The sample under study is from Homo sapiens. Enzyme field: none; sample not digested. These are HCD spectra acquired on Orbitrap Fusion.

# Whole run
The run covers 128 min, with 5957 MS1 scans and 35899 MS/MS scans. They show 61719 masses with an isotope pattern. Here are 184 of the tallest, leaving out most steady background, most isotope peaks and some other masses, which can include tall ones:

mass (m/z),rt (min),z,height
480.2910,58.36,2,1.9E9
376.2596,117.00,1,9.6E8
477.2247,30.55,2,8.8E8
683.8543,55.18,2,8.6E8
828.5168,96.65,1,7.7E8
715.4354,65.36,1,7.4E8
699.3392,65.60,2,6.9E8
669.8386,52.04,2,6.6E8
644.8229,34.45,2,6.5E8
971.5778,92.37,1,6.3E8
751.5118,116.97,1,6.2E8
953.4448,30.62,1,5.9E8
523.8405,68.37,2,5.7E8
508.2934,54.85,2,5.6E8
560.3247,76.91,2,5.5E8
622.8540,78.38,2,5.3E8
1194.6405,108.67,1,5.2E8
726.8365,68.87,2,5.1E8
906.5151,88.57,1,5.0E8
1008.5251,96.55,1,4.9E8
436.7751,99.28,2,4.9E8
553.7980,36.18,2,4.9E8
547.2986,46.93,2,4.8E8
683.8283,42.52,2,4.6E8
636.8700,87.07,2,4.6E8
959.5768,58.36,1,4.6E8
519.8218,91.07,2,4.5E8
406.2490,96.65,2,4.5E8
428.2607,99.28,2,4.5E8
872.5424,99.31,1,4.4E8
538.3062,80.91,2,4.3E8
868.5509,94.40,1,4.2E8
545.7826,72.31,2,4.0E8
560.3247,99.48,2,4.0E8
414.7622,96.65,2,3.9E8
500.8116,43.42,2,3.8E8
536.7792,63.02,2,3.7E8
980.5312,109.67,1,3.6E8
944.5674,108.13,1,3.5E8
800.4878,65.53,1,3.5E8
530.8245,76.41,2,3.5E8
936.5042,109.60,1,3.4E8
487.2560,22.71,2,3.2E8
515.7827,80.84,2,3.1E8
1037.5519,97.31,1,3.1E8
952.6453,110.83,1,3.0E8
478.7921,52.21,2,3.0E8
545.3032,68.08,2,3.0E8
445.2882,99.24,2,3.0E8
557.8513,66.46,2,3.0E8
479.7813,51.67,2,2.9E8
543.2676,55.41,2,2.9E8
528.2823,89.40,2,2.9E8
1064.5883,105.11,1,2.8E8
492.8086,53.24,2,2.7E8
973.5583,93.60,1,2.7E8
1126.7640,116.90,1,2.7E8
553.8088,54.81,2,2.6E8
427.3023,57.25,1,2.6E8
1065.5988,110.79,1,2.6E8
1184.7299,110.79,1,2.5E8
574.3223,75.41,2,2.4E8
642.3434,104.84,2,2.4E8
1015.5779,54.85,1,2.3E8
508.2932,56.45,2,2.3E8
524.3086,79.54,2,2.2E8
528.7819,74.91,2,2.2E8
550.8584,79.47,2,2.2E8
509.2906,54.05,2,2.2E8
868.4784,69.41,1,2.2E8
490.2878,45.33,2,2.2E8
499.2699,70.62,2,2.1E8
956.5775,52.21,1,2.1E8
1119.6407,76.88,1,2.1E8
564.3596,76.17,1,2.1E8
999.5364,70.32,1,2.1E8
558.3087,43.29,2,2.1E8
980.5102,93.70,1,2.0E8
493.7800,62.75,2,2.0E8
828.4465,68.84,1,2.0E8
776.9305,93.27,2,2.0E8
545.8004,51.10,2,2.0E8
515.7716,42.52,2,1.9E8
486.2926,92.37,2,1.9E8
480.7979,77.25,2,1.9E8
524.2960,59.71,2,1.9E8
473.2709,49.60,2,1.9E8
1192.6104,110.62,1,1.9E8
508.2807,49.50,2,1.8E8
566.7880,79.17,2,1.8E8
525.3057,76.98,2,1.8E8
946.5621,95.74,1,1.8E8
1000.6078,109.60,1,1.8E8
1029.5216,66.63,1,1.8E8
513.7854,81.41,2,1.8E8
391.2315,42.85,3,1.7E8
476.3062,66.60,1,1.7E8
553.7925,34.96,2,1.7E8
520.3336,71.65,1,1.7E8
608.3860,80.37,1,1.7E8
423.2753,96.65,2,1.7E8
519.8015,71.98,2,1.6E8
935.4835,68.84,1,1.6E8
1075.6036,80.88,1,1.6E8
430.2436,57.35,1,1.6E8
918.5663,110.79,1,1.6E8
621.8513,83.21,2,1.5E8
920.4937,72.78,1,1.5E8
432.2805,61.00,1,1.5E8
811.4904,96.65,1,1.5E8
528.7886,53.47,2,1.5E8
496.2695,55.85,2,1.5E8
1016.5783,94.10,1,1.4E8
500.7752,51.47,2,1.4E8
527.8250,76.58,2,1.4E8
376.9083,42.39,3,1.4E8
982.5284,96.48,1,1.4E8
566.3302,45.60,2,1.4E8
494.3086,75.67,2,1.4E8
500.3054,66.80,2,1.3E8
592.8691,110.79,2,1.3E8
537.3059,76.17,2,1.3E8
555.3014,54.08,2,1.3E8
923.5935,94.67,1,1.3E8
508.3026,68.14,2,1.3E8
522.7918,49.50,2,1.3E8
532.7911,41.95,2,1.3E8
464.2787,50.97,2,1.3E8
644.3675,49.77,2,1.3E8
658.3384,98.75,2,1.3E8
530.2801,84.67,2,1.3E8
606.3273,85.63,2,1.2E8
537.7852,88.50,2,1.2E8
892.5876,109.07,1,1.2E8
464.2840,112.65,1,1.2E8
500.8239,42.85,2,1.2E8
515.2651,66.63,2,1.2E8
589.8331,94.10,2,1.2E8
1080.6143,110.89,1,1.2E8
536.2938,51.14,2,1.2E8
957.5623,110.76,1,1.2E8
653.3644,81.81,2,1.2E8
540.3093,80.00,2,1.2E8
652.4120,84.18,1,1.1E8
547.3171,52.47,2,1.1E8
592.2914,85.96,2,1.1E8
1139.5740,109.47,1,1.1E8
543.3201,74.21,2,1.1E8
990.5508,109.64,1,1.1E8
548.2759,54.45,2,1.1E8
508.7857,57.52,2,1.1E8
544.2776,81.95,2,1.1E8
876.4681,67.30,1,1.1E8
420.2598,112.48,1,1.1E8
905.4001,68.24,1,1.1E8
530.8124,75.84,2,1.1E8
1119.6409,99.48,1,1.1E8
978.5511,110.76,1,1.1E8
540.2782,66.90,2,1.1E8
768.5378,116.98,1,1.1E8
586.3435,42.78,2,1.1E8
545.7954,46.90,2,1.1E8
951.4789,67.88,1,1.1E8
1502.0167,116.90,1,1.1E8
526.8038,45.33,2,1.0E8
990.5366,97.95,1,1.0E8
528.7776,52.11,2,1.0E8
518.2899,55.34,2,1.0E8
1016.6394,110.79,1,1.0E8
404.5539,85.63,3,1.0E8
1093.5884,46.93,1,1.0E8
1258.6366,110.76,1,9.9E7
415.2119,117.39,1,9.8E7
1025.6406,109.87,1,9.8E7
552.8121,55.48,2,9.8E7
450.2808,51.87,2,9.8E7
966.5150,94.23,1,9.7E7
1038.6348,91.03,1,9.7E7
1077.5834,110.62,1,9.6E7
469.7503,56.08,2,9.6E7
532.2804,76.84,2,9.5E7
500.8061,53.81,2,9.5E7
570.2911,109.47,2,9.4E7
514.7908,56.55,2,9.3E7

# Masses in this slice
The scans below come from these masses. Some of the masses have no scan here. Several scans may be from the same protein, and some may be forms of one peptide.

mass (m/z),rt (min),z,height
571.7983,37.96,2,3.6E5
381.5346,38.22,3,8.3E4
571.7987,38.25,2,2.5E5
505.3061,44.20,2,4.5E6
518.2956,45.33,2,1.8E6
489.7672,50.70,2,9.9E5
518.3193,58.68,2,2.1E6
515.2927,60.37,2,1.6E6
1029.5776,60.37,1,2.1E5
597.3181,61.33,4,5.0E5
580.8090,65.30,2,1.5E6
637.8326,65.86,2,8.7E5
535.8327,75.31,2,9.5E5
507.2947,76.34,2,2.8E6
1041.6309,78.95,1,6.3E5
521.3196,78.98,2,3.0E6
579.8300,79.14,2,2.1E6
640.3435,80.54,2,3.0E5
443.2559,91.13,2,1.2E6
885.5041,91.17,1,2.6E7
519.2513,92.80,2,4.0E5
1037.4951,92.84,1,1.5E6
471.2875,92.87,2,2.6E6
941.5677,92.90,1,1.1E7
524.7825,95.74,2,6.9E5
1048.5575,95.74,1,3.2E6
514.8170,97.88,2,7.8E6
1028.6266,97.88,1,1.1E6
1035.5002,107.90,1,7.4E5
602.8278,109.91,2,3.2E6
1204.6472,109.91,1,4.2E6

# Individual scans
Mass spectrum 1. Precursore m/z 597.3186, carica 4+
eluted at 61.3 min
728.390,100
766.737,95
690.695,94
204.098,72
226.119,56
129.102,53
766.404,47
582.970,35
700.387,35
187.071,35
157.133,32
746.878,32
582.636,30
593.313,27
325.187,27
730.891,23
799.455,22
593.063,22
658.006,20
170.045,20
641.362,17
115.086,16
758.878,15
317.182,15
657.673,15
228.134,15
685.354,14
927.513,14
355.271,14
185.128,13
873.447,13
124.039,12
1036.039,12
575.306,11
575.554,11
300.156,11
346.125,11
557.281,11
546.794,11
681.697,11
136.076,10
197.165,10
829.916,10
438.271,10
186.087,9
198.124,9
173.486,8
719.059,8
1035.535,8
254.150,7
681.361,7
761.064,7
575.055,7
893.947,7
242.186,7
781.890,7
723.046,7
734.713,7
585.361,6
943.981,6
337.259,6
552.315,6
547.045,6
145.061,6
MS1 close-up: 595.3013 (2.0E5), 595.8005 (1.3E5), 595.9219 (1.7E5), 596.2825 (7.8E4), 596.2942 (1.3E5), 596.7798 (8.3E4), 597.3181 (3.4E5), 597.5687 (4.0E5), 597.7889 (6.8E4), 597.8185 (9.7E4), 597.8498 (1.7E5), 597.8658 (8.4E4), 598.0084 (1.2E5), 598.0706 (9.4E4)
Peptide matches: not identified

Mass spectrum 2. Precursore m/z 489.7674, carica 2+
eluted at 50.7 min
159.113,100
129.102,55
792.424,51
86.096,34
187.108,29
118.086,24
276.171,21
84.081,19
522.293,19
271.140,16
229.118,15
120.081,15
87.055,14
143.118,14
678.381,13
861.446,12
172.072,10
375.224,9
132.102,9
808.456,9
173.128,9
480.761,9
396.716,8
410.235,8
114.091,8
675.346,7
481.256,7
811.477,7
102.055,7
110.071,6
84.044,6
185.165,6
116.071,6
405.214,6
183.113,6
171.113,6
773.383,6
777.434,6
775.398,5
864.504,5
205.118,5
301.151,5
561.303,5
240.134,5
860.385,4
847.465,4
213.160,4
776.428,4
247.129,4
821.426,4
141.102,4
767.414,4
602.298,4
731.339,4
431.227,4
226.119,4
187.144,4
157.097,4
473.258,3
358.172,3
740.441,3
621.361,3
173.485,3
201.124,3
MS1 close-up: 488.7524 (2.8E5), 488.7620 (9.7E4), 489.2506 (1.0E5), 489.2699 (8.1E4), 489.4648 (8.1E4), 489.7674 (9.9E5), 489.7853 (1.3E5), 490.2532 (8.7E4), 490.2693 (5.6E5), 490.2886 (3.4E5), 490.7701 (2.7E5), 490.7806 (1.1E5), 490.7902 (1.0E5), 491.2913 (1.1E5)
Peptide matches:
  SVNGVFKEV (99%)
Source protein: Nuclear RNA export factor 1 (NXF1, Q9UBU9) (or a close relative)
Ions assigned: immonium E-H2O = 84.04; immonium K-NH3 = 84.08; immonium N = 87.06; immonium E = 102.06; y1 = 118.09; immonium F = 120.08; internal GV-CO = 129.10; internal GV = 157.10; a2 = 159.11; internal NG = 172.07; b2 = 187.11; y2-H2O = 229.12; y2 = 247.13; internal VNG = 271.14; internal FK = 276.17; b3 = 301.15; b4 = 358.17; y3 = 375.22; y7++ = 396.72; internal FKE = 405.21; b8++ = 431.23; parent-H2O++ = 480.76; parent-NH3++ = 481.26; y4 = 522.29; y5 = 621.36; y6 = 678.38; y7-NH3 = 775.40; y7 = 792.42; b8 = 861.45

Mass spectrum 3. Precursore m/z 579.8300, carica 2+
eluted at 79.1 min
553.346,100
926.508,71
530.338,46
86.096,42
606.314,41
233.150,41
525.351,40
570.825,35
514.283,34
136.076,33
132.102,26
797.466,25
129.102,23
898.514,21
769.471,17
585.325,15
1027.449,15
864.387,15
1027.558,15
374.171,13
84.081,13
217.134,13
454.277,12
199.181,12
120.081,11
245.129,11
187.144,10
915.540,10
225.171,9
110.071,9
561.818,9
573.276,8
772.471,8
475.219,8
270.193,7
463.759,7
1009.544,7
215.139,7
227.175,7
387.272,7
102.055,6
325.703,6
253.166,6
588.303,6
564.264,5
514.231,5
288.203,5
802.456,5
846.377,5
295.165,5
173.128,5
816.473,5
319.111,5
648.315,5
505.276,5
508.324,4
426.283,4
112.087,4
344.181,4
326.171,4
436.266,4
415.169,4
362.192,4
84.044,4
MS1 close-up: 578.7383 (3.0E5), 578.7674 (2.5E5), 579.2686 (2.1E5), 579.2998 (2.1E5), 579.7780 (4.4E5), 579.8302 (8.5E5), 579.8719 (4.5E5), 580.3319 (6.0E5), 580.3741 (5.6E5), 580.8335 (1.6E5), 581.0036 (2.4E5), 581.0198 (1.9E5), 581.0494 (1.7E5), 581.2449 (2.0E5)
Peptide matches:
  RLPSVPFETI (99%)
Source protein: Protein argonaute-2 (AGO2, Q9UKV8)
Ions assigned: immonium E-H2O = 84.04; immonium L/I = 86.10; immonium E = 102.06; immonium R-NH3 = 112.09; immonium F = 120.08; y1 = 132.10; y2-H2O = 215.14; internal PF-CO = 217.13; y2 = 233.15; internal PF = 245.13; b2-NH3 = 253.17; b2 = 270.19; b6++ = 325.70; y3-H2O = 344.18; y3 = 362.19; internal PFE = 374.17; a4 = 426.28; b4-H2O = 436.27; b4 = 454.28; b8++ = 463.76; internal PFET = 475.22; b9-H2O++ = 505.28; b9++ = 514.28; a5 = 525.35; b5 = 553.35; parent-H2O++ = 570.83; y5-H2O = 588.30; y5 = 606.31; a7 = 769.47; b7 = 797.47; a8 = 898.51; b8 = 926.51; b9-H2O = 1009.54; b9 = 1027.56

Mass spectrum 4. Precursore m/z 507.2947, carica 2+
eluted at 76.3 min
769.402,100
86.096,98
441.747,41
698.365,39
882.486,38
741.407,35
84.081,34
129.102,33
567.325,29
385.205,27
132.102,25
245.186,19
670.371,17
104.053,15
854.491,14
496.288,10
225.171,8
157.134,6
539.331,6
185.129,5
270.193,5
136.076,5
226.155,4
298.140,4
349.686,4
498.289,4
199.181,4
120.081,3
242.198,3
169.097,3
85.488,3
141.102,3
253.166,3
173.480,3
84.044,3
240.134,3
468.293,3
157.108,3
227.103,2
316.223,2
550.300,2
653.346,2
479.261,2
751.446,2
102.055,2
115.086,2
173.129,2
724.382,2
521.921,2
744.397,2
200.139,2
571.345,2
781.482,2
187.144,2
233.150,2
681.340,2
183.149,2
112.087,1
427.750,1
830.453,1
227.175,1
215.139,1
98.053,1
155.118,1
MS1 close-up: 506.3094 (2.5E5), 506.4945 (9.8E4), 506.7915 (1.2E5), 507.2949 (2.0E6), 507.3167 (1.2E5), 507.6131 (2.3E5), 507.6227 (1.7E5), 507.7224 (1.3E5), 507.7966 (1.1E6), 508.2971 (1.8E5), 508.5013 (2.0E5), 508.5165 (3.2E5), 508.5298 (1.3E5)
Peptide matches:
  RIPEAMALI (99%)
Source protein: Zinc finger protein 654 (ZNF654, Q8IZM8)
Ions assigned: immonium E-H2O = 84.04; immonium L/I = 86.10; immonium E = 102.06; immonium M = 104.05; immonium R-NH3 = 112.09; y1 = 132.10; internal AL-CO = 157.13; internal AL = 185.13; internal PE = 227.10; y2-H2O = 227.18; b4-NH3++ = 240.13; a2 = 242.20; y2 = 245.19; b2-NH3 = 253.17; b2 = 270.19; internal PEA = 298.14; y3 = 316.22; b6++ = 349.69; b7++ = 385.21; b8++ = 441.75; a4 = 468.29; b4-NH3 = 479.26; b4 = 496.29; parent-H2O++ = 498.29; a5 = 539.33; b5-NH3 = 550.30; b5 = 567.33; a6 = 670.37; b6-NH3 = 681.34; b6 = 698.37; a7 = 741.41; y7 = 744.40; b7 = 769.40; a8 = 854.49; b8 = 882.49

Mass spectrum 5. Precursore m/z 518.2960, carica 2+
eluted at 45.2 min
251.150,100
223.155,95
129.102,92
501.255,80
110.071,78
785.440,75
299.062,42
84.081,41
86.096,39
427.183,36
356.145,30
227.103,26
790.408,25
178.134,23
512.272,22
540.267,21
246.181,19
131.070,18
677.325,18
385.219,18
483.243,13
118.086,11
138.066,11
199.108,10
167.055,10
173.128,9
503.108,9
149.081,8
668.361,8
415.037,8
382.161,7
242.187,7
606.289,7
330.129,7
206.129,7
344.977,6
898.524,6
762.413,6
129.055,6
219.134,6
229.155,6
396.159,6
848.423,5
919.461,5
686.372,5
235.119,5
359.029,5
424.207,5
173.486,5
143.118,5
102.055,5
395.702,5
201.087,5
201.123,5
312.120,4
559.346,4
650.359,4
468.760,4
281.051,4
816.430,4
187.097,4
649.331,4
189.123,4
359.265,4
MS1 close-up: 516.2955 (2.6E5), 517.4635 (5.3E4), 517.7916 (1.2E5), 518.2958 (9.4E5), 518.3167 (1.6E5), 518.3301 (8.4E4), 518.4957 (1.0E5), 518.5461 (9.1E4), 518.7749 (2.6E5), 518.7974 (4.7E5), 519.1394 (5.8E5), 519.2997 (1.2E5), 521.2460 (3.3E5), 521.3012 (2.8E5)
Peptide matches:
  HLPEEALKV (99%)
Source protein: Centrosome-associated protein ALMS1 (ALMS1, Q8TCU4)
Ions assigned: immonium K-NH3 = 84.08; immonium L/I = 86.10; immonium E = 102.06; immonium H = 110.07; y1 = 118.09; internal PE-CO = 199.11; internal EA = 201.09; a2 = 223.16; internal PE = 227.10; y2-NH3 = 229.16; internal LK = 242.19; y2 = 246.18; b2 = 251.15; internal EEA-H2O = 312.12; internal EEA = 330.13; internal PEE = 356.15; y3 = 359.27; internal PEEA = 427.18; internal PEEAL = 540.27; y5 = 559.35; b5 = 606.29; a6 = 649.33; internal PEEALK = 668.36; b6 = 677.33; a7 = 762.41; y7 = 785.44; b7 = 790.41; y8 = 898.52

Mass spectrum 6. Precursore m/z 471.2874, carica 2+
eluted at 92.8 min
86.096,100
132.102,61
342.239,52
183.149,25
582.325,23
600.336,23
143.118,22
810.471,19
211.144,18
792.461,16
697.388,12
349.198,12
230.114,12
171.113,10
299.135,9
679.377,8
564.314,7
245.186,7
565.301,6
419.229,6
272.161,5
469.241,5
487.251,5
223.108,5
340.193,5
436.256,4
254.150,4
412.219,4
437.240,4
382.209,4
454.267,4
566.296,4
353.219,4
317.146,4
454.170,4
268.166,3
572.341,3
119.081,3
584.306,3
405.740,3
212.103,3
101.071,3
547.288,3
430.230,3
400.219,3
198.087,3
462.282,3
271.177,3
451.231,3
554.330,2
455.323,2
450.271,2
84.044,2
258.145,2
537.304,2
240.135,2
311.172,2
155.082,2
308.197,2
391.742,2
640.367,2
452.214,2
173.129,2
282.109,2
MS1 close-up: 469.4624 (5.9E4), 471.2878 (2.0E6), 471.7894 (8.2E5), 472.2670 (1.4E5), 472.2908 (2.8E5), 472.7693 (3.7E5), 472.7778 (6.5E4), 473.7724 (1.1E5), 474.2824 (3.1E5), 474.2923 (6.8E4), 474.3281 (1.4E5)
Peptide matches:
  GLTQSIPIL (99%)
Source protein: Protein PRRC2B (PRRC2B, Q5JSZ5)
Ions assigned: immonium Q-NH3 = 84.04; immonium L/I = 86.10; immonium Q = 101.07; y1 = 132.10; a2 = 143.12; b2 = 171.11; internal IP-CO = 183.15; internal IP = 211.14; internal TQ-H2O = 212.10; internal TQ = 230.11; y2 = 245.19; b3-H2O = 254.15; b3 = 272.16; internal TQS-H2O = 299.14; internal TQS = 317.15; y3 = 342.24; b4-H2O = 382.21; b4 = 400.22; internal LTQS = 430.23; y4 = 455.32; parent-H2O++ = 462.28; b5-H2O = 469.24; b5 = 487.25; a6 = 572.34; b6-H2O = 582.33; b6 = 600.34; b7-H2O = 679.38; b7 = 697.39; b8-H2O = 792.46; b8 = 810.47

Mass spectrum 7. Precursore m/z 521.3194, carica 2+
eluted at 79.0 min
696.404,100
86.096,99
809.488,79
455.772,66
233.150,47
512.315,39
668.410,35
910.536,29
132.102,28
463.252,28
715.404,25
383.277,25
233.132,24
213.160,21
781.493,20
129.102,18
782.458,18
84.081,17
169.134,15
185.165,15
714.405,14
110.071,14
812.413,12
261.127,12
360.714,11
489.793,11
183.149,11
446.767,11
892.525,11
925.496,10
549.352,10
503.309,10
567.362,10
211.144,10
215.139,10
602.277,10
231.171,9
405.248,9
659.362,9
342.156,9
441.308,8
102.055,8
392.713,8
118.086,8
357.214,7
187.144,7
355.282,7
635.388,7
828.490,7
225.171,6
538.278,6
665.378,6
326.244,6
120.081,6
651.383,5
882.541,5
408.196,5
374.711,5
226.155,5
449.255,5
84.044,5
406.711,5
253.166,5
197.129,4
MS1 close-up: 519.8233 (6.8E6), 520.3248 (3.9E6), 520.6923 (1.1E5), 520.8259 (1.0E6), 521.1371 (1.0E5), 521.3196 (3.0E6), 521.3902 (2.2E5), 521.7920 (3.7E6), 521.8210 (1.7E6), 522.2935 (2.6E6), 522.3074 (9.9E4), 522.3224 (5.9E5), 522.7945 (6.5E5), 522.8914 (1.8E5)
Peptide matches:
  RLLPSELTL (99%)
Source protein: Protein BTG1 (BTG1, P62324)
Ions assigned: immonium E-H2O = 84.04; immonium L/I = 86.10; immonium E = 102.06; y1 = 132.10; internal LP-CO = 183.15; internal LP = 211.14; y2-H2O = 215.14; y2 = 233.15; b2-NH3 = 253.17; a3 = 355.28; b3 = 383.28; b7++ = 405.25; b8-H2O++ = 446.77; b8++ = 455.77; parent-H2O++ = 512.32; b5-H2O = 549.35; b5 = 567.36; y6 = 659.36; a6 = 668.41; b6 = 696.40; a7 = 781.49; b7 = 809.49; a8 = 882.54; b8-H2O = 892.53; b8 = 910.54
Further peaks fit a co-eluting peptide: M[Oxidation]LFGHPLLV (2+), giving y1 = 118.09; y2 = 231.17; b2 = 261.13; b3 = 408.20; y4 = 441.31; b5 = 602.28; y6 = 635.39; y7 = 782.46; b7 = 812.41; b8 = 925.50

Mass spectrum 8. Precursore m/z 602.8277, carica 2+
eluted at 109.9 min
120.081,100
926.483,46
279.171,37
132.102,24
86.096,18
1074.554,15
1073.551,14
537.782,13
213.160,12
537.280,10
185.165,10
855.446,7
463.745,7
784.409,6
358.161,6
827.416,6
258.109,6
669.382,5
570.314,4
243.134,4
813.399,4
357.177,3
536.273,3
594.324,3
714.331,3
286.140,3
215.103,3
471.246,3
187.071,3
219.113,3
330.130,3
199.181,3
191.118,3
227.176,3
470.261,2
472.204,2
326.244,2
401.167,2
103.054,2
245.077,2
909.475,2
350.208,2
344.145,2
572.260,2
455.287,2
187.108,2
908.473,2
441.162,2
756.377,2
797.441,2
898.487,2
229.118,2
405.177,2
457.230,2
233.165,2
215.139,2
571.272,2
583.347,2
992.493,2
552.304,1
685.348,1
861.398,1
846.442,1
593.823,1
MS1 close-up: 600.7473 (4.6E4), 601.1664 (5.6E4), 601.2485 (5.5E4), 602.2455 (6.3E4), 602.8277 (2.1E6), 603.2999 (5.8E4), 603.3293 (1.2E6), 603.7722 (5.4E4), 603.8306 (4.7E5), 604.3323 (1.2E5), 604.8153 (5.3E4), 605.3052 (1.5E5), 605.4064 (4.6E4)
Peptide matches:
  VLLEDVDAAFL (99%)
Source protein: Mitochondrial chaperone BCS1 (BCS1L, Q9Y276)
Ions assigned: immonium L/I = 86.10; immonium F = 120.08; y1 = 132.10; a2 = 185.17; internal DA = 187.07; internal DV-CO = 187.11; internal AF-CO = 191.12; internal LL-CO = 199.18; b2 = 213.16; internal DV = 215.10; internal LE-CO = 215.14; internal AF = 219.11; internal LL = 227.18; internal LE = 243.13; internal ED = 245.08; internal DAA = 258.11; y2 = 279.17; internal VDA = 286.14; b3 = 326.24; internal DVD = 330.13; internal EDV = 344.15; y3 = 350.21; internal VDAA = 357.18; internal LED = 358.16; internal DVDA = 401.17; internal DAAF = 405.18; b4 = 455.29; internal LEDV = 457.23; internal LLED = 471.25; y5 = 536.27; b5-H2O = 552.30; b5 = 570.31; parent-H2O++ = 593.82; b6 = 669.38; b7 = 784.41; b8 = 855.45; y8-H2O = 861.40; a9 = 898.49; b9-H2O = 908.47; b9-H2O isotope = 909.48; b9 = 926.48; y9 = 992.49; b10 = 1073.55; b10 isotope = 1074.55

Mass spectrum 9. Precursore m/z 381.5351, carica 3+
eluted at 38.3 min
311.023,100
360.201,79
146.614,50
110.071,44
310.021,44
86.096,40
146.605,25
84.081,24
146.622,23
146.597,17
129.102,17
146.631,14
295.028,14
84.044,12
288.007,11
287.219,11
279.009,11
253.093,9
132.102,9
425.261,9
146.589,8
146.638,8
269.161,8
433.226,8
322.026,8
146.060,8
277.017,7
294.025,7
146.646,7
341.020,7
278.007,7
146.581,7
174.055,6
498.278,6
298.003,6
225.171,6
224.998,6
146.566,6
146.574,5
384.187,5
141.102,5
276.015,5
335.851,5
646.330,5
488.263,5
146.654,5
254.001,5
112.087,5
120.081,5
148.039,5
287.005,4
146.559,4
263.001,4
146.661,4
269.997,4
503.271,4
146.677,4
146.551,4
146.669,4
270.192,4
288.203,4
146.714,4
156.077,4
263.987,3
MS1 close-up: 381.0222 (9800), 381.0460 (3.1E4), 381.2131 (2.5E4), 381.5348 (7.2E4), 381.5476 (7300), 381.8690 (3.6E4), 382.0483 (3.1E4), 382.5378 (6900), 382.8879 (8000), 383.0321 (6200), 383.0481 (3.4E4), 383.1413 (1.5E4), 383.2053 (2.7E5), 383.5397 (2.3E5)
Peptide matches:
  M[Oxidation]LQEKIDHL (95%)
Source protein: Alpha-mannosidase 2 (MAN2A1, Q16706)
Ions assigned: immonium E-H2O = 84.04; immonium K-NH3 = 84.08; immonium L/I = 86.10; immonium H = 110.07; y1 = 132.10; y2 = 269.16; parent-CH4SO+++ = 360.20; y3 = 384.19; y7-NH3++ = 433.23; y8++ = 498.28

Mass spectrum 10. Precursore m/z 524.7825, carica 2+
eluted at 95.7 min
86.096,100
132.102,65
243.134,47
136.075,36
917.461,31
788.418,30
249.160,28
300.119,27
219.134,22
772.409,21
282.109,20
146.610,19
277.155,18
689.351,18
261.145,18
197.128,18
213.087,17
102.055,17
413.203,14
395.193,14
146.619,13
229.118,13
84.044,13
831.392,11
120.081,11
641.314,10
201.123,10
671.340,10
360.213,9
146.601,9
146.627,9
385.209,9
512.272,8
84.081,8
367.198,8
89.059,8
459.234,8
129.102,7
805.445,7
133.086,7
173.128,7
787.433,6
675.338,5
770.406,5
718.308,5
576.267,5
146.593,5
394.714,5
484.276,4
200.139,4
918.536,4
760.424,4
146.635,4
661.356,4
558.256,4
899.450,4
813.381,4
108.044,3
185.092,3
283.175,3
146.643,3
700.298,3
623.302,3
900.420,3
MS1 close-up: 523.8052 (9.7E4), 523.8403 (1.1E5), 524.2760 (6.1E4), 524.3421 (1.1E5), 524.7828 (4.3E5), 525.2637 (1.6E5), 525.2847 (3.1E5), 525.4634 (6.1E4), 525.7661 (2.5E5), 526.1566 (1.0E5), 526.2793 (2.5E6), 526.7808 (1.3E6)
Peptide matches:
  YLPDSIVEL (90%)
Source protein: Malignant fibrous histiocytoma-amplified sequence 1 (MFHAS1, Q9Y4C4)
Ions assigned: immonium E-H2O = 84.04; immonium L/I = 86.10; immonium E = 102.06; y1 = 132.10; immonium Y = 136.08; internal SI-CO = 173.13; internal PD-CO = 185.09; internal SI = 201.12; internal PD = 213.09; internal VE = 229.12; y2-H2O = 243.13; a2 = 249.16; y2 = 261.15; b2 = 277.16; internal PDS-H2O = 282.11; internal PDS = 300.12; y3 = 360.21; internal LPDS = 413.20; internal PDSIV = 512.27; b5-H2O = 558.26; b5 = 576.27; internal PDSIVE = 641.31; a6 = 661.36; b6-H2O = 671.34; b6 = 689.35; a7 = 760.42; b7-H2O = 770.41; y7 = 772.41; b7 = 788.42; b8-H2O = 899.45; b8 = 917.46

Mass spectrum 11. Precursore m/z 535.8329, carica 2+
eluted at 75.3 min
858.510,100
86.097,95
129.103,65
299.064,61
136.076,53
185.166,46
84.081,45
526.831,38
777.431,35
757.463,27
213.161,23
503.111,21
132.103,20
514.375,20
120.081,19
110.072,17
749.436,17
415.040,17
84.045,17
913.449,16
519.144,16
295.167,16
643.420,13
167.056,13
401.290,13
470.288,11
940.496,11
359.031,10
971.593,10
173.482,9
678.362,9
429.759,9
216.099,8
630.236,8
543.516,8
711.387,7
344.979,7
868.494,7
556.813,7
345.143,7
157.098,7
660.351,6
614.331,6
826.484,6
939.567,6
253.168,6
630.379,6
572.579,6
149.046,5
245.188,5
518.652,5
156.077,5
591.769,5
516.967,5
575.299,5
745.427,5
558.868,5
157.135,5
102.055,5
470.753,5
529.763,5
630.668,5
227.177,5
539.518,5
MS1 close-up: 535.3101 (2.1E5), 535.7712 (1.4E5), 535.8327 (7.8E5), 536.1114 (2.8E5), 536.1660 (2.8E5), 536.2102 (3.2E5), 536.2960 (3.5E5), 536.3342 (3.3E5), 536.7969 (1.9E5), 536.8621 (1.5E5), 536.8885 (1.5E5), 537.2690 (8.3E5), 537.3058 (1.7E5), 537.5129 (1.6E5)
Peptide matches:
  VLTNELRLI (99%)
Source protein: Proteasome subunit alpha type-4 (PSMA4, P25789)
Ions assigned: immonium E-H2O = 84.05; immonium L/I = 86.10; immonium E = 102.06; y1 = 132.10; a2 = 185.17; b2 = 213.16; internal TN = 216.10; y2-H2O = 227.18; y2 = 245.19; internal TNE = 345.14; y3 = 401.29; y7++ = 429.76; b8++ = 470.29; y4 = 514.38; parent-H2O++ = 526.83; y5 = 643.42; y6 = 757.46; b7 = 826.48; y7 = 858.51; b8 = 939.57; y8 = 971.59

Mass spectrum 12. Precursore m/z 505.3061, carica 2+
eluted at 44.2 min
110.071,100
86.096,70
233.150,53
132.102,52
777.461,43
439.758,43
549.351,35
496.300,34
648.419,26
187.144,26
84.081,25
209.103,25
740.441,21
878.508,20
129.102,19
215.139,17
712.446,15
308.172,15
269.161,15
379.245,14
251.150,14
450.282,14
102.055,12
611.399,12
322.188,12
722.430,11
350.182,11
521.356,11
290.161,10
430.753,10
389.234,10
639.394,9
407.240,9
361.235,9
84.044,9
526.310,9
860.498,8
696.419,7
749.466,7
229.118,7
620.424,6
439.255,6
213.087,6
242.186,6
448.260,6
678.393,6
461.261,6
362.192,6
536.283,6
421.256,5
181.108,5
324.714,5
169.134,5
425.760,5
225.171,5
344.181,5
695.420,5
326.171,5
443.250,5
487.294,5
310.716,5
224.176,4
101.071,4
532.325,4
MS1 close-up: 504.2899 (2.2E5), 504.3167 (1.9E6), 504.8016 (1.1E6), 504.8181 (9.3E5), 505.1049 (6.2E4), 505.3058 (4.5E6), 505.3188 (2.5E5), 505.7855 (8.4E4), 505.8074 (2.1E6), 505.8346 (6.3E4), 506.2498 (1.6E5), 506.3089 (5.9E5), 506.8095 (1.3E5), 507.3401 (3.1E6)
Peptide matches:
  KLHAVVETL (99%)
Source protein: Sorting nexin-1 (SNX1, Q13596)
Ions assigned: immonium E-H2O = 84.04; immonium K-NH3 = 84.08; immonium L/I = 86.10; immonium E = 102.06; immonium H = 110.07; y1 = 132.10; internal HA-CO = 181.11; internal HA = 209.10; y2-H2O = 215.14; b2-H2O = 224.18; internal VE = 229.12; y2 = 233.15; b2 = 242.19; internal LH = 251.15; internal HAV = 308.17; internal LHA = 322.19; b6++ = 324.71; y3-H2O = 344.18; b3-H2O = 361.24; y3 = 362.19; b3 = 379.25; b7++ = 389.23; internal HAVV = 407.24; internal LHAV = 421.26; b8-H2O++ = 430.75; b8++ = 439.76; y4-H2O = 443.25; b4 = 450.28; y4 = 461.26; parent-H2O++ = 496.30; a5 = 521.36; b5-NH3 = 532.33; b5 = 549.35; a6 = 620.42; b6 = 648.42; a7 = 749.47; b7 = 777.46; b8-H2O = 860.50; b8 = 878.51

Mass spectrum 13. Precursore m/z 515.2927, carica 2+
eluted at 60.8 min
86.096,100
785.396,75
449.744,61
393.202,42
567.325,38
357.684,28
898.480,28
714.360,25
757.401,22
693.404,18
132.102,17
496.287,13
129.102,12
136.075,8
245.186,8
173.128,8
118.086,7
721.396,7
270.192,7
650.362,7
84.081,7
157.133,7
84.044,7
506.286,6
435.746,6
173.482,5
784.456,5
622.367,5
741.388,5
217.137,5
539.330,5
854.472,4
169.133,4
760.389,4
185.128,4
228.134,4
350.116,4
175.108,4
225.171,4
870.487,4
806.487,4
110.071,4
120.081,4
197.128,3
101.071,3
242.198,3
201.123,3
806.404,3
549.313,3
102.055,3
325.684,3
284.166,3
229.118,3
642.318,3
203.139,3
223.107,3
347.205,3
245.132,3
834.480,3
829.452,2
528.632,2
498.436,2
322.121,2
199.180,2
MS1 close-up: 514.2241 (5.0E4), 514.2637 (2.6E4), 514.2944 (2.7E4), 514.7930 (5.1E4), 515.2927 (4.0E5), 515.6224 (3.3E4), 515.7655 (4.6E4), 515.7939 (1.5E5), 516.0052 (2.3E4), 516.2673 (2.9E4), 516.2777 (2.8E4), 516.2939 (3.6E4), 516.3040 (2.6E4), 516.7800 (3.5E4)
Compared with scan 4, the neutral mass is about 16.00 Da heavier. Recurring here: scan 4's b2, b4, b5, y1 and y2. Shifted by that mass, divided by the ion's charge: that scan's b6 to 714.36, b6++ to 357.68, b7 to 785.40, b7++ to 393.20, b8 to 898.48.
Peptide matches:
  RIPEAM[Oxidation]ALI (99%)
Source protein: Zinc finger protein 654 (ZNF654, Q8IZM8)
Ions assigned: immonium E-H2O = 84.04; immonium L/I = 86.10; immonium E = 102.06; y1 = 132.10; internal AL-CO = 157.13; internal AL = 185.13; a2 = 242.20; y2 = 245.19; b2 = 270.19; b5++ = 284.17; b6++ = 357.68; b7++ = 393.20; b8++ = 449.74; b4 = 496.29; parent-H2O++ = 506.29; a5 = 539.33; b5-H2O = 549.31; b5 = 567.33; b6-CH4SO = 650.36; b6 = 714.36; b7-CH4SO = 721.40; a7 = 757.40; y7 = 760.39; b7 = 785.40; b8-CH4SO = 834.48; a8 = 870.49; b8 = 898.48

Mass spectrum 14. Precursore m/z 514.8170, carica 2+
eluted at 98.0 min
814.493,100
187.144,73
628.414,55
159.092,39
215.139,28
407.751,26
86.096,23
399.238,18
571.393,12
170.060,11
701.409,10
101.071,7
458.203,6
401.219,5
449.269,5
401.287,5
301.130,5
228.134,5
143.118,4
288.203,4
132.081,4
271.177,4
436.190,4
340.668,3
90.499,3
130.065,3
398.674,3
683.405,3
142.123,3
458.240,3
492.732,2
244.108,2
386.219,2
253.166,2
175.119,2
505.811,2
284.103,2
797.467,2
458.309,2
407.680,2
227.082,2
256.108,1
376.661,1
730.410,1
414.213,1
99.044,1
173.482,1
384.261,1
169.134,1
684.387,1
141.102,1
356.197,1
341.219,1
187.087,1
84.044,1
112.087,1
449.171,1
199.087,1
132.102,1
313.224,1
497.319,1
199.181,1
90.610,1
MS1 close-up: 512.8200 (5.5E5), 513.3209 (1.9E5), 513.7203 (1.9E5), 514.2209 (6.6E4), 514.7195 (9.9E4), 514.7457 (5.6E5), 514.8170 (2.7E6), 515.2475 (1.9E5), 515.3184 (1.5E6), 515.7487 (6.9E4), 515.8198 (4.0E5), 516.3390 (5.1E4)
Peptide matches:
  TLWGGLLRL (99%)
Source protein: Transmembrane protein 9B (TMEM9B, Q9NQ34)
Ions assigned: immonium L/I = 86.10; immonium R-NH3 = 112.09; y1 = 132.10; immonium W = 159.09; a2 = 187.14; b2 = 215.14; internal GGL = 228.13; internal WG = 244.11; y2-NH3 = 271.18; y2 = 288.20; internal WGG = 301.13; internal GGLL = 341.22; y3-NH3 = 384.26; y7-NH3++ = 399.24; b3 = 401.22; y3 = 401.29; y7++ = 407.75; internal LWGG = 414.21; b8++ = 449.27; b4 = 458.24; parent-H2O++ = 505.81; y5 = 571.39; y6 = 628.41; y7-NH3 = 797.47; y7 = 814.49

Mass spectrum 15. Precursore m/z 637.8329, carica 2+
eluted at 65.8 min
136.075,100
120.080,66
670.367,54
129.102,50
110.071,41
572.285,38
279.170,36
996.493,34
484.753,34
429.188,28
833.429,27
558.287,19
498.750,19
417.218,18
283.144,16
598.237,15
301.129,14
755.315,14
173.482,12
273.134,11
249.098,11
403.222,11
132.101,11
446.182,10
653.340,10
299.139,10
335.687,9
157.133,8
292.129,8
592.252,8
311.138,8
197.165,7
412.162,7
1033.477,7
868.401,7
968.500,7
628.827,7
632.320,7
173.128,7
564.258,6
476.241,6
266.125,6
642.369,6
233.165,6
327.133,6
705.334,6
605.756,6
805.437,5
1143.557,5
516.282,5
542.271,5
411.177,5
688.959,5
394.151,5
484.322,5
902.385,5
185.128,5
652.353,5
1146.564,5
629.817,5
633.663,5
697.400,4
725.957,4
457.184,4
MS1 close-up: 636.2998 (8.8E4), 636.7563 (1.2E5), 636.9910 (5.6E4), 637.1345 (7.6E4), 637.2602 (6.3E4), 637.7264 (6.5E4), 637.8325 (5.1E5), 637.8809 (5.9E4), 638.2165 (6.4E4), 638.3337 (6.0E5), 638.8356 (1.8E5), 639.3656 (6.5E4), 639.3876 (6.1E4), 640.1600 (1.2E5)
Peptide matches:
  KLYQHYYFL (99%)
Source protein: Molybdate-anion transporter (MFSD5, Q6N075)
Ions assigned: immonium H = 110.07; immonium F = 120.08; y1 = 132.10; immonium Y = 136.08; internal QH = 266.13; internal HY-CO = 273.13; y2 = 279.17; internal YF-CO = 283.14; internal YQ = 292.13; internal YY-CO = 299.14; internal HY = 301.13; internal YF = 311.14; internal YY = 327.13; b5++ = 335.69; b6++ = 417.22; internal YQH = 429.19; b7++ = 498.75; b4-NH3 = 516.28; internal LYQH = 542.27; b8++ = 572.29; internal YQHY = 592.25; parent-H2O++ = 628.83; a5 = 642.37; b5-H2O = 652.35; b5-NH3 = 653.34; b5 = 670.37; a6 = 805.44; b6 = 833.43; a7 = 968.50; b7 = 996.49; y7 = 1033.48; b8 = 1143.56; y8 = 1146.56

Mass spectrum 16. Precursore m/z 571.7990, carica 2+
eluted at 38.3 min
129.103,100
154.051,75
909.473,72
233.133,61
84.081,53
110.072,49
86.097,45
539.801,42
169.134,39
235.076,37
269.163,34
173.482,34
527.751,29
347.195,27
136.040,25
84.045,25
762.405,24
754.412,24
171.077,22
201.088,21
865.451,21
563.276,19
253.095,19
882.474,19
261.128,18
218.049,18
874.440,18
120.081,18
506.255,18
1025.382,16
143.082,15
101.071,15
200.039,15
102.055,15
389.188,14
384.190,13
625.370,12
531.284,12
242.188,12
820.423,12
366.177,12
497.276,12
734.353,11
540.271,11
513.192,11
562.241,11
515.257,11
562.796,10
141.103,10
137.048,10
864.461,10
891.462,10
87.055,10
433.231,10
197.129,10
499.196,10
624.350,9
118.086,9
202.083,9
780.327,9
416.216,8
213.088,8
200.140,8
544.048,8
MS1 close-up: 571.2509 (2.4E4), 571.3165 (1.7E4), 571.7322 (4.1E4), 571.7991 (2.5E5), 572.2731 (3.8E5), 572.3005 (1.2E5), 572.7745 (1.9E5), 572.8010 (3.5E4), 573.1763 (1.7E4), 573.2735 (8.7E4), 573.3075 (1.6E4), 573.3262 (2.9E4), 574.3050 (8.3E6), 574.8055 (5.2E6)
Peptide matches:
  M[Oxidation]LQEKIDHL (99%)
Source protein: Alpha-mannosidase 2 (MAN2A1, Q16706)
Ions assigned: immonium E-H2O = 84.05; immonium K-NH3 = 84.08; immonium L/I = 86.10; immonium Q = 101.07; immonium E = 102.06; immonium H = 110.07; b2-CH4SO = 197.13; a2 = 233.13; b2 = 261.13; y2 = 269.16; y3-H2O = 366.18; y3 = 384.19; b3 = 389.19; y7-NH3++ = 433.23; y4 = 497.28; b8++ = 506.26; parent-CH4SO++ = 539.80; parent-H2O++ = 562.80; y5 = 625.37; y6 = 754.41; y7-H2O = 864.46; y7-NH3 = 865.45; b7 = 874.44; y7 = 882.47

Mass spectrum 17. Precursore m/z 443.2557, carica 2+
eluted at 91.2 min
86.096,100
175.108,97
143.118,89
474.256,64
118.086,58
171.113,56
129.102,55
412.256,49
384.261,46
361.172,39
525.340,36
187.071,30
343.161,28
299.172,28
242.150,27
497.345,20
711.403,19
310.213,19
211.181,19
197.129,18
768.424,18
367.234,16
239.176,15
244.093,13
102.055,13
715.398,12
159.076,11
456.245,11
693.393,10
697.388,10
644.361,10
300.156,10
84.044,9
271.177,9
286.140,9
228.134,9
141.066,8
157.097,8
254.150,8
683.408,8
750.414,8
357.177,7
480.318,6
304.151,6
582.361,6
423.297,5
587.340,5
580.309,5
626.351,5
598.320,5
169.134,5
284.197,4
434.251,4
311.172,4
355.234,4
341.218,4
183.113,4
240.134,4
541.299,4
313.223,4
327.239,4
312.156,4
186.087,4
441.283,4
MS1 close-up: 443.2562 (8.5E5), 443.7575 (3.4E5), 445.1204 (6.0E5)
Peptide matches:
  GLAGLLGEGV (99%)
Source protein: 26S proteasome non-ATPase regulatory subunit 13 (PSMD13, Q9UNM6)
Ions assigned: immonium E-H2O = 84.04; immonium L/I = 86.10; immonium E = 102.06; y1 = 118.09; a2 = 143.12; y2-H2O = 157.10; internal GE-CO = 159.08; b2 = 171.11; y2 = 175.11; internal GE = 187.07; b3 = 242.15; internal GEG = 244.09; a4 = 271.18; internal GLL = 284.20; y3-H2O = 286.14; b4 = 299.17; internal LGE = 300.16; y3 = 304.15; internal GLLG = 341.22; y4-H2O = 343.16; internal LAGL = 355.23; internal LGEG = 357.18; y4 = 361.17; a5 = 384.26; b5 = 412.26; parent-H2O++ = 434.25; y5-H2O = 456.25; y5 = 474.26; a6 = 497.35; b6 = 525.34; b7 = 582.36; y6 = 587.34; y7-H2O = 626.35; y7 = 644.36; a8 = 683.41; b8-H2O = 693.39; y8-H2O = 697.39; b8 = 711.40; y8 = 715.40; b9-H2O = 750.41; b9 = 768.42

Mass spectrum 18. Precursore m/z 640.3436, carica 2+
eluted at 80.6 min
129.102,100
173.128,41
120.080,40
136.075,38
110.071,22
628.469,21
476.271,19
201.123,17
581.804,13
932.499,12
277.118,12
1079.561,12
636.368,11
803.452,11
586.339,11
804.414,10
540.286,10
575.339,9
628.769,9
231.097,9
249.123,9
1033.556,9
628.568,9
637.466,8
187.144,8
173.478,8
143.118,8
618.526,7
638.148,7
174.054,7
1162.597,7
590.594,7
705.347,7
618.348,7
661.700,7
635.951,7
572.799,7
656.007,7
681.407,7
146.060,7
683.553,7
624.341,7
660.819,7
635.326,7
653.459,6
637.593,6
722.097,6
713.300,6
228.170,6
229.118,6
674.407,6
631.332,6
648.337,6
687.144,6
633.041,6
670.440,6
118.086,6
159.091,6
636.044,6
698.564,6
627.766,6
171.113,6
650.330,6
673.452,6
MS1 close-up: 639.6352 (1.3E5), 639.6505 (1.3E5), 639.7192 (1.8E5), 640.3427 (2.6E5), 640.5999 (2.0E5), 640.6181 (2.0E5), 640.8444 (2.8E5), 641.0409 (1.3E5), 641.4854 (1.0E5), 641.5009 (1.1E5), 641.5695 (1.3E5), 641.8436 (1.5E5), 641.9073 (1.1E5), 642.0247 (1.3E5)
Peptide matches:
  SIFEEVVKTEV (99%)
Source protein: Mediator of RNA polymerase II transcription subunit 23 (MED23, Q9ULK4)
Ions assigned: y1 = 118.09; immonium F = 120.08; a2 = 173.13; b2 = 201.12; y2-H2O = 229.12; y4 = 476.27; y9++ = 540.29; b10-H2O++ = 572.80; y5 = 575.34; b10++ = 581.80; parent-H2O++ = 631.33; y6 = 674.41; b6 = 705.35; y7 = 803.45; b7 = 804.41; b8 = 932.50; b9 = 1033.56; y9 = 1079.56; b10 = 1162.60

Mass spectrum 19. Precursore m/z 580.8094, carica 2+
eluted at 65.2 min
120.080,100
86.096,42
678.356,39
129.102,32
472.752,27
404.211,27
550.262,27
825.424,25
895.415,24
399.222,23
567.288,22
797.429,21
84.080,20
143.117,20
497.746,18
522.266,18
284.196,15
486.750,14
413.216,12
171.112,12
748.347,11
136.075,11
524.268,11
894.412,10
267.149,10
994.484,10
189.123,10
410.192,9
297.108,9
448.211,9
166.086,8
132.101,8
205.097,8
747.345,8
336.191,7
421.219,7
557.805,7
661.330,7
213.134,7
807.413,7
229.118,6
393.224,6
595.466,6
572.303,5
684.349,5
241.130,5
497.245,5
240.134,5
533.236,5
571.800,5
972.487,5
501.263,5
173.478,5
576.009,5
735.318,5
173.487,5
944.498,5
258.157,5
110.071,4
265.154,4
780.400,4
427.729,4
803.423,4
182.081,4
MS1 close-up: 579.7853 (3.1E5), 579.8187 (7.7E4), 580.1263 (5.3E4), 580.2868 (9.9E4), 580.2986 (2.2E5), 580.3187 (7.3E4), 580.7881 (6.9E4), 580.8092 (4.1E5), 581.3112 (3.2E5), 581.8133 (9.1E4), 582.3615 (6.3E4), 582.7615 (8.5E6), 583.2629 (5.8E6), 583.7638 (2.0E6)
Peptide matches:
  RTYEKFFGL (99%)
Source protein: Pre-mRNA-splicing factor CWC22 homolog (CWC22, Q9HCG8)
Ions assigned: immonium K-NH3 = 84.08; immonium L/I = 86.10; immonium F = 120.08; y1 = 132.10; immonium Y = 136.08; y2-H2O = 171.11; y2 = 189.12; internal FG = 205.10; b2-NH3 = 241.13; b2 = 258.16; y3 = 336.19; a3 = 393.22; b6-H2O++ = 404.21; b6++ = 413.22; b3 = 421.22; b7++ = 486.75; a4 = 522.27; b4-NH3 = 533.24; b4 = 550.26; parent-H2O++ = 571.80; parent-H2O++ isotope = 572.30; b5-NH3 = 661.33; b5 = 678.36; a6 = 797.43; b6-H2O = 807.41; b6 = 825.42; a7 = 944.50; b7 = 972.49

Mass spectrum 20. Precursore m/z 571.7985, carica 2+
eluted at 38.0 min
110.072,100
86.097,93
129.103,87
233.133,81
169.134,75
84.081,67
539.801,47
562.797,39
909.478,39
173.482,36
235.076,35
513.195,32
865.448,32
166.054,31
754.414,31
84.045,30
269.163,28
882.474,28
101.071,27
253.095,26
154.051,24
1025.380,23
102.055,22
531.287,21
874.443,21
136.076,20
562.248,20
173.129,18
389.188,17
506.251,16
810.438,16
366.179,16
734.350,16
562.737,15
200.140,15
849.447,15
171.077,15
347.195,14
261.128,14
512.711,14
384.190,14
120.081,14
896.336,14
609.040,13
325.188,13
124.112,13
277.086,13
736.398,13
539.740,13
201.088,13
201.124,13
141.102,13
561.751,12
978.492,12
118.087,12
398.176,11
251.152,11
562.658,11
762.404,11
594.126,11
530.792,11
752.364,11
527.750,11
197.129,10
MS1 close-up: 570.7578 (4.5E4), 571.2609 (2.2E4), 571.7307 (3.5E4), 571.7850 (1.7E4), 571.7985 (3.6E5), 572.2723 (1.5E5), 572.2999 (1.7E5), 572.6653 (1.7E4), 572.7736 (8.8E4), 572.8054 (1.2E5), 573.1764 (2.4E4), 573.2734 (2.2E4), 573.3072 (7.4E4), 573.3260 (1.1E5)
Same precursor as scan 16 and at about the same time. Recurring here: scan 16's b2, b3, b7, b8++, y2, y3, y6 and y7.
Peptide matches:
  M[Oxidation]LQEKIDHL (99%)
Source protein: Alpha-mannosidase 2 (MAN2A1, Q16706)
Ions assigned: immonium E-H2O = 84.05; immonium K-NH3 = 84.08; immonium L/I = 86.10; immonium Q = 101.07; immonium E = 102.06; immonium H = 110.07; b2-CH4SO = 197.13; a2 = 233.13; y2-H2O = 251.15; b2 = 261.13; y2 = 269.16; b3-CH4SO = 325.19; y3-H2O = 366.18; y3 = 384.19; b3 = 389.19; b8++ = 506.25; parent-CH4SO++ = 539.80; parent-H2O++ = 562.80; y6-H2O = 736.40; y6 = 754.41; b7-CH4SO = 810.44; y7-NH3 = 865.45; b7 = 874.44; y7 = 882.47

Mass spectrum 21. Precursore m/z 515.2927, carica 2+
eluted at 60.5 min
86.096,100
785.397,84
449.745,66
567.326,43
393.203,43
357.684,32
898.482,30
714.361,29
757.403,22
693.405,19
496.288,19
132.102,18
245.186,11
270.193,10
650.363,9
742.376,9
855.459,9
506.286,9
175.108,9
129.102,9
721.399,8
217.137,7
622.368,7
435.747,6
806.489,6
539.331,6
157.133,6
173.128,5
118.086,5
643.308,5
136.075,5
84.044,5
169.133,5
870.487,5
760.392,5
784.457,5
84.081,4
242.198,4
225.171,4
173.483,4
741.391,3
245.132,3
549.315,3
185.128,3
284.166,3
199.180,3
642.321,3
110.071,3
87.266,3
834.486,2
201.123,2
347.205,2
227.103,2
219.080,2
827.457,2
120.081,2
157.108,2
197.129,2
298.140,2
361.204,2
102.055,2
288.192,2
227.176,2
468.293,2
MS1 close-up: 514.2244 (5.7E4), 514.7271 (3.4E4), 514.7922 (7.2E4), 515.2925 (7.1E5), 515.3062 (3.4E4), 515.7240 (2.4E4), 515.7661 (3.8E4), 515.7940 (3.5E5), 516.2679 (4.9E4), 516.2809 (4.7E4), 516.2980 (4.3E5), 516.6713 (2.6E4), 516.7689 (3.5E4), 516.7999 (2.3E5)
The same precursor as scan 13 and at about the same time. Recurring here: that scan's b6++, b7, b7++, b8, b8++, y1, y2 and y7.
Peptide matches:
  RIPEAM[Oxidation]ALI (99%)
Source protein: Zinc finger protein 654 (ZNF654, Q8IZM8)
Ions assigned: immonium E-H2O = 84.04; immonium L/I = 86.10; immonium E = 102.06; y1 = 132.10; internal AL-CO = 157.13; internal AL = 185.13; internal AM[Oxidation] = 219.08; internal PE = 227.10; y2-H2O = 227.18; a2 = 242.20; y2 = 245.19; b2 = 270.19; b5++ = 284.17; internal PEA = 298.14; b6++ = 357.68; b7++ = 393.20; b8++ = 449.75; a4 = 468.29; b4 = 496.29; parent-H2O++ = 506.29; a5 = 539.33; b5-H2O = 549.32; b5 = 567.33; b6-CH4SO = 650.36; b6 = 714.36; b7-CH4SO = 721.40; y7-H2O = 742.38; a7 = 757.40; y7 = 760.39; b7 = 785.40; b8-CH4SO = 834.49; y8-H2O = 855.46; a8 = 870.49; b8 = 898.48

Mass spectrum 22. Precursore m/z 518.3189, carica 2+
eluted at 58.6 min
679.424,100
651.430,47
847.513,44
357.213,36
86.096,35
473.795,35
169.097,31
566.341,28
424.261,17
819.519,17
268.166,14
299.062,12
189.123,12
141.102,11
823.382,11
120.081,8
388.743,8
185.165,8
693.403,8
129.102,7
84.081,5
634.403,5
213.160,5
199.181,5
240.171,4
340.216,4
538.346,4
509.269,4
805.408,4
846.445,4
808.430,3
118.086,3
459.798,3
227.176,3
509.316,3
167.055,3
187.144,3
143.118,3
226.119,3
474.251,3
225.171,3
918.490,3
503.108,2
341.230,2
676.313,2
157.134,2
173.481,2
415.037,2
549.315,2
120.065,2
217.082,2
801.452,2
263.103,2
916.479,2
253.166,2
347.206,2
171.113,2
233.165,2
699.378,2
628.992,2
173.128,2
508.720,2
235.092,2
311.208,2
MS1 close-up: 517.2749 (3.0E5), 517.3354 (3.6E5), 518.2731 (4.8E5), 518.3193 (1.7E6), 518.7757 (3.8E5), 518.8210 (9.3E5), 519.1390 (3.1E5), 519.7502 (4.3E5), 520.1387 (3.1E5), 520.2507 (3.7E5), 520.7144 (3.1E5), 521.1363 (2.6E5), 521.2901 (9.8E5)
Peptide matches:
  RLAPAGIPAVA (99%)
Source protein: Kunitz-type protease inhibitor 1 (SPINT1, O43278)
Ions assigned: immonium L/I = 86.10; internal AP-CO = 141.10; internal AP = 169.10; y2-H2O = 171.11; y2 = 189.12; internal PAG = 226.12; b2-NH3 = 253.17; internal GIP = 268.17; b7++ = 340.22; b3 = 341.23; y4 = 357.21; b8++ = 388.74; b9++ = 424.26; b10++ = 473.80; b5 = 509.32; a6 = 538.35; b6-NH3 = 549.32; b6 = 566.34; a7 = 651.43; b7 = 679.42; a9 = 819.52; b9 = 847.51

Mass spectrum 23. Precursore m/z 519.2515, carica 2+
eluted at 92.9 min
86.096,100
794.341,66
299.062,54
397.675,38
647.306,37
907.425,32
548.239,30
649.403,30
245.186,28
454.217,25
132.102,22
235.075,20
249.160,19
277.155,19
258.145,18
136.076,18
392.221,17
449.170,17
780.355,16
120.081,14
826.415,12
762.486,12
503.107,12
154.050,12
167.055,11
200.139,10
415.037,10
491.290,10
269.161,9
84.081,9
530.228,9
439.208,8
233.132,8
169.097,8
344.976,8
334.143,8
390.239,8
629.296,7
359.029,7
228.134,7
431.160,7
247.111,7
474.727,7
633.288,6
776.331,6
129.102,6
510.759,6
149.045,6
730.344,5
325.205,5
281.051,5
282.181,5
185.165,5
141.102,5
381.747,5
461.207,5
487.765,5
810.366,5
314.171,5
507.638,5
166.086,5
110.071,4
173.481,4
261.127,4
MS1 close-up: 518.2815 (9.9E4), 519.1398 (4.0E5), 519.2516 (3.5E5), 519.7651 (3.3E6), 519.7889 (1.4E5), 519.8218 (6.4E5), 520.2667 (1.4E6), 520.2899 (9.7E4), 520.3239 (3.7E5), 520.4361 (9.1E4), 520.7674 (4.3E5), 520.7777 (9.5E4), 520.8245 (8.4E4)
Peptide matches:
  NLFEEFPAA (90%)
Source protein: Malignant fibrous histiocytoma-amplified sequence 1 (MFHAS1, Q9Y4C4)
Ions assigned: immonium L/I = 86.10; immonium F = 120.08; a2 = 200.14; b2 = 228.13; y3 = 258.15; b5 = 633.29; b6 = 780.36; y7 = 810.37

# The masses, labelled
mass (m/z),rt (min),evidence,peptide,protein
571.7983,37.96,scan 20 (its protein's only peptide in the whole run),M[Oxidation]LQEKIDHL,MAN2A1 (rests on one peptide)
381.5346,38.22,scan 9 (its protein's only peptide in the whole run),M[Oxidation]LQEKIDHL,MAN2A1 (rests on one peptide)
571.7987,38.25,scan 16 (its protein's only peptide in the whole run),M[Oxidation]LQEKIDHL,MAN2A1 (rests on one peptide)
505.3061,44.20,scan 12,KLHAVVETL,SNX1
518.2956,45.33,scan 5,HLPEEALKV,ALMS1
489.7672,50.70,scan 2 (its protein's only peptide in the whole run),SVNGVFKEV,NXF1 (or a close relative) (rests on one peptide)
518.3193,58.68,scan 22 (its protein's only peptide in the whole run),RLAPAGIPAVA,SPINT1 (rests on one peptide)
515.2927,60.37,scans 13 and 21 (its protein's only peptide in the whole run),RIPEAM[Oxidation]ALI,ZNF654 (rests on one peptide)
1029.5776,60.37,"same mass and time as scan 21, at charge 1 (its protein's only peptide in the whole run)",RIPEAM[Oxidation]ALI,ZNF654 (rests on one peptide)
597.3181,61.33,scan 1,unassigned,-
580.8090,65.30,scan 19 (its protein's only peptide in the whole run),RTYEKFFGL,CWC22 (rests on one peptide)
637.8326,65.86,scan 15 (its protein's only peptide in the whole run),KLYQHYYFL,MFSD5 (rests on one peptide)
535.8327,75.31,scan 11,VLTNELRLI,PSMA4
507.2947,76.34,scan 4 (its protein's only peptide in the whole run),RIPEAMALI,ZNF654 (rests on one peptide)
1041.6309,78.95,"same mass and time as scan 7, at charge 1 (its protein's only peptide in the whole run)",RLLPSELTL,BTG1 (rests on one peptide)
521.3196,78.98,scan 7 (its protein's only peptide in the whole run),RLLPSELTL,BTG1 (rests on one peptide)
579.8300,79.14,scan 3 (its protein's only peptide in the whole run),RLPSVPFETI,AGO2 (rests on one peptide)
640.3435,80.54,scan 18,SIFEEVVKTEV,MED23
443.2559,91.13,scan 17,GLAGLLGEGV,PSMD13
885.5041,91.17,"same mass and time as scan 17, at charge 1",GLAGLLGEGV,PSMD13
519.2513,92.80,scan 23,NLFEEFPAA,MFHAS1
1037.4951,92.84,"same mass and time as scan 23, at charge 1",NLFEEFPAA,MFHAS1
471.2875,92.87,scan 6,GLTQSIPIL,PRRC2B
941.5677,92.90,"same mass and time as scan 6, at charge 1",GLTQSIPIL,PRRC2B
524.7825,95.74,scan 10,YLPDSIVEL,MFHAS1
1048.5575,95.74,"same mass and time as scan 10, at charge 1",YLPDSIVEL,MFHAS1
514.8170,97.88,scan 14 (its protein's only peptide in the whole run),TLWGGLLRL,TMEM9B (rests on one peptide)
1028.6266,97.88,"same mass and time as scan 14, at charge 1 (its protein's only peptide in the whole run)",TLWGGLLRL,TMEM9B (rests on one peptide)
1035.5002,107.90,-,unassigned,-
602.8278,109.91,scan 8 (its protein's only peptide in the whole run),VLLEDVDAAFL,BCS1L (rests on one peptide)
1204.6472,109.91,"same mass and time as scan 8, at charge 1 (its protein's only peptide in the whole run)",VLLEDVDAAFL,BCS1L (rests on one peptide)

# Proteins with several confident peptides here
- Scans 10 and 23: 2 peptides of Malignant fibrous histiocytoma-amplified sequence 1 (MFHAS1, Q9Y4C4). These scans cover residues 283-291 and 333-341 of its 1052 residues.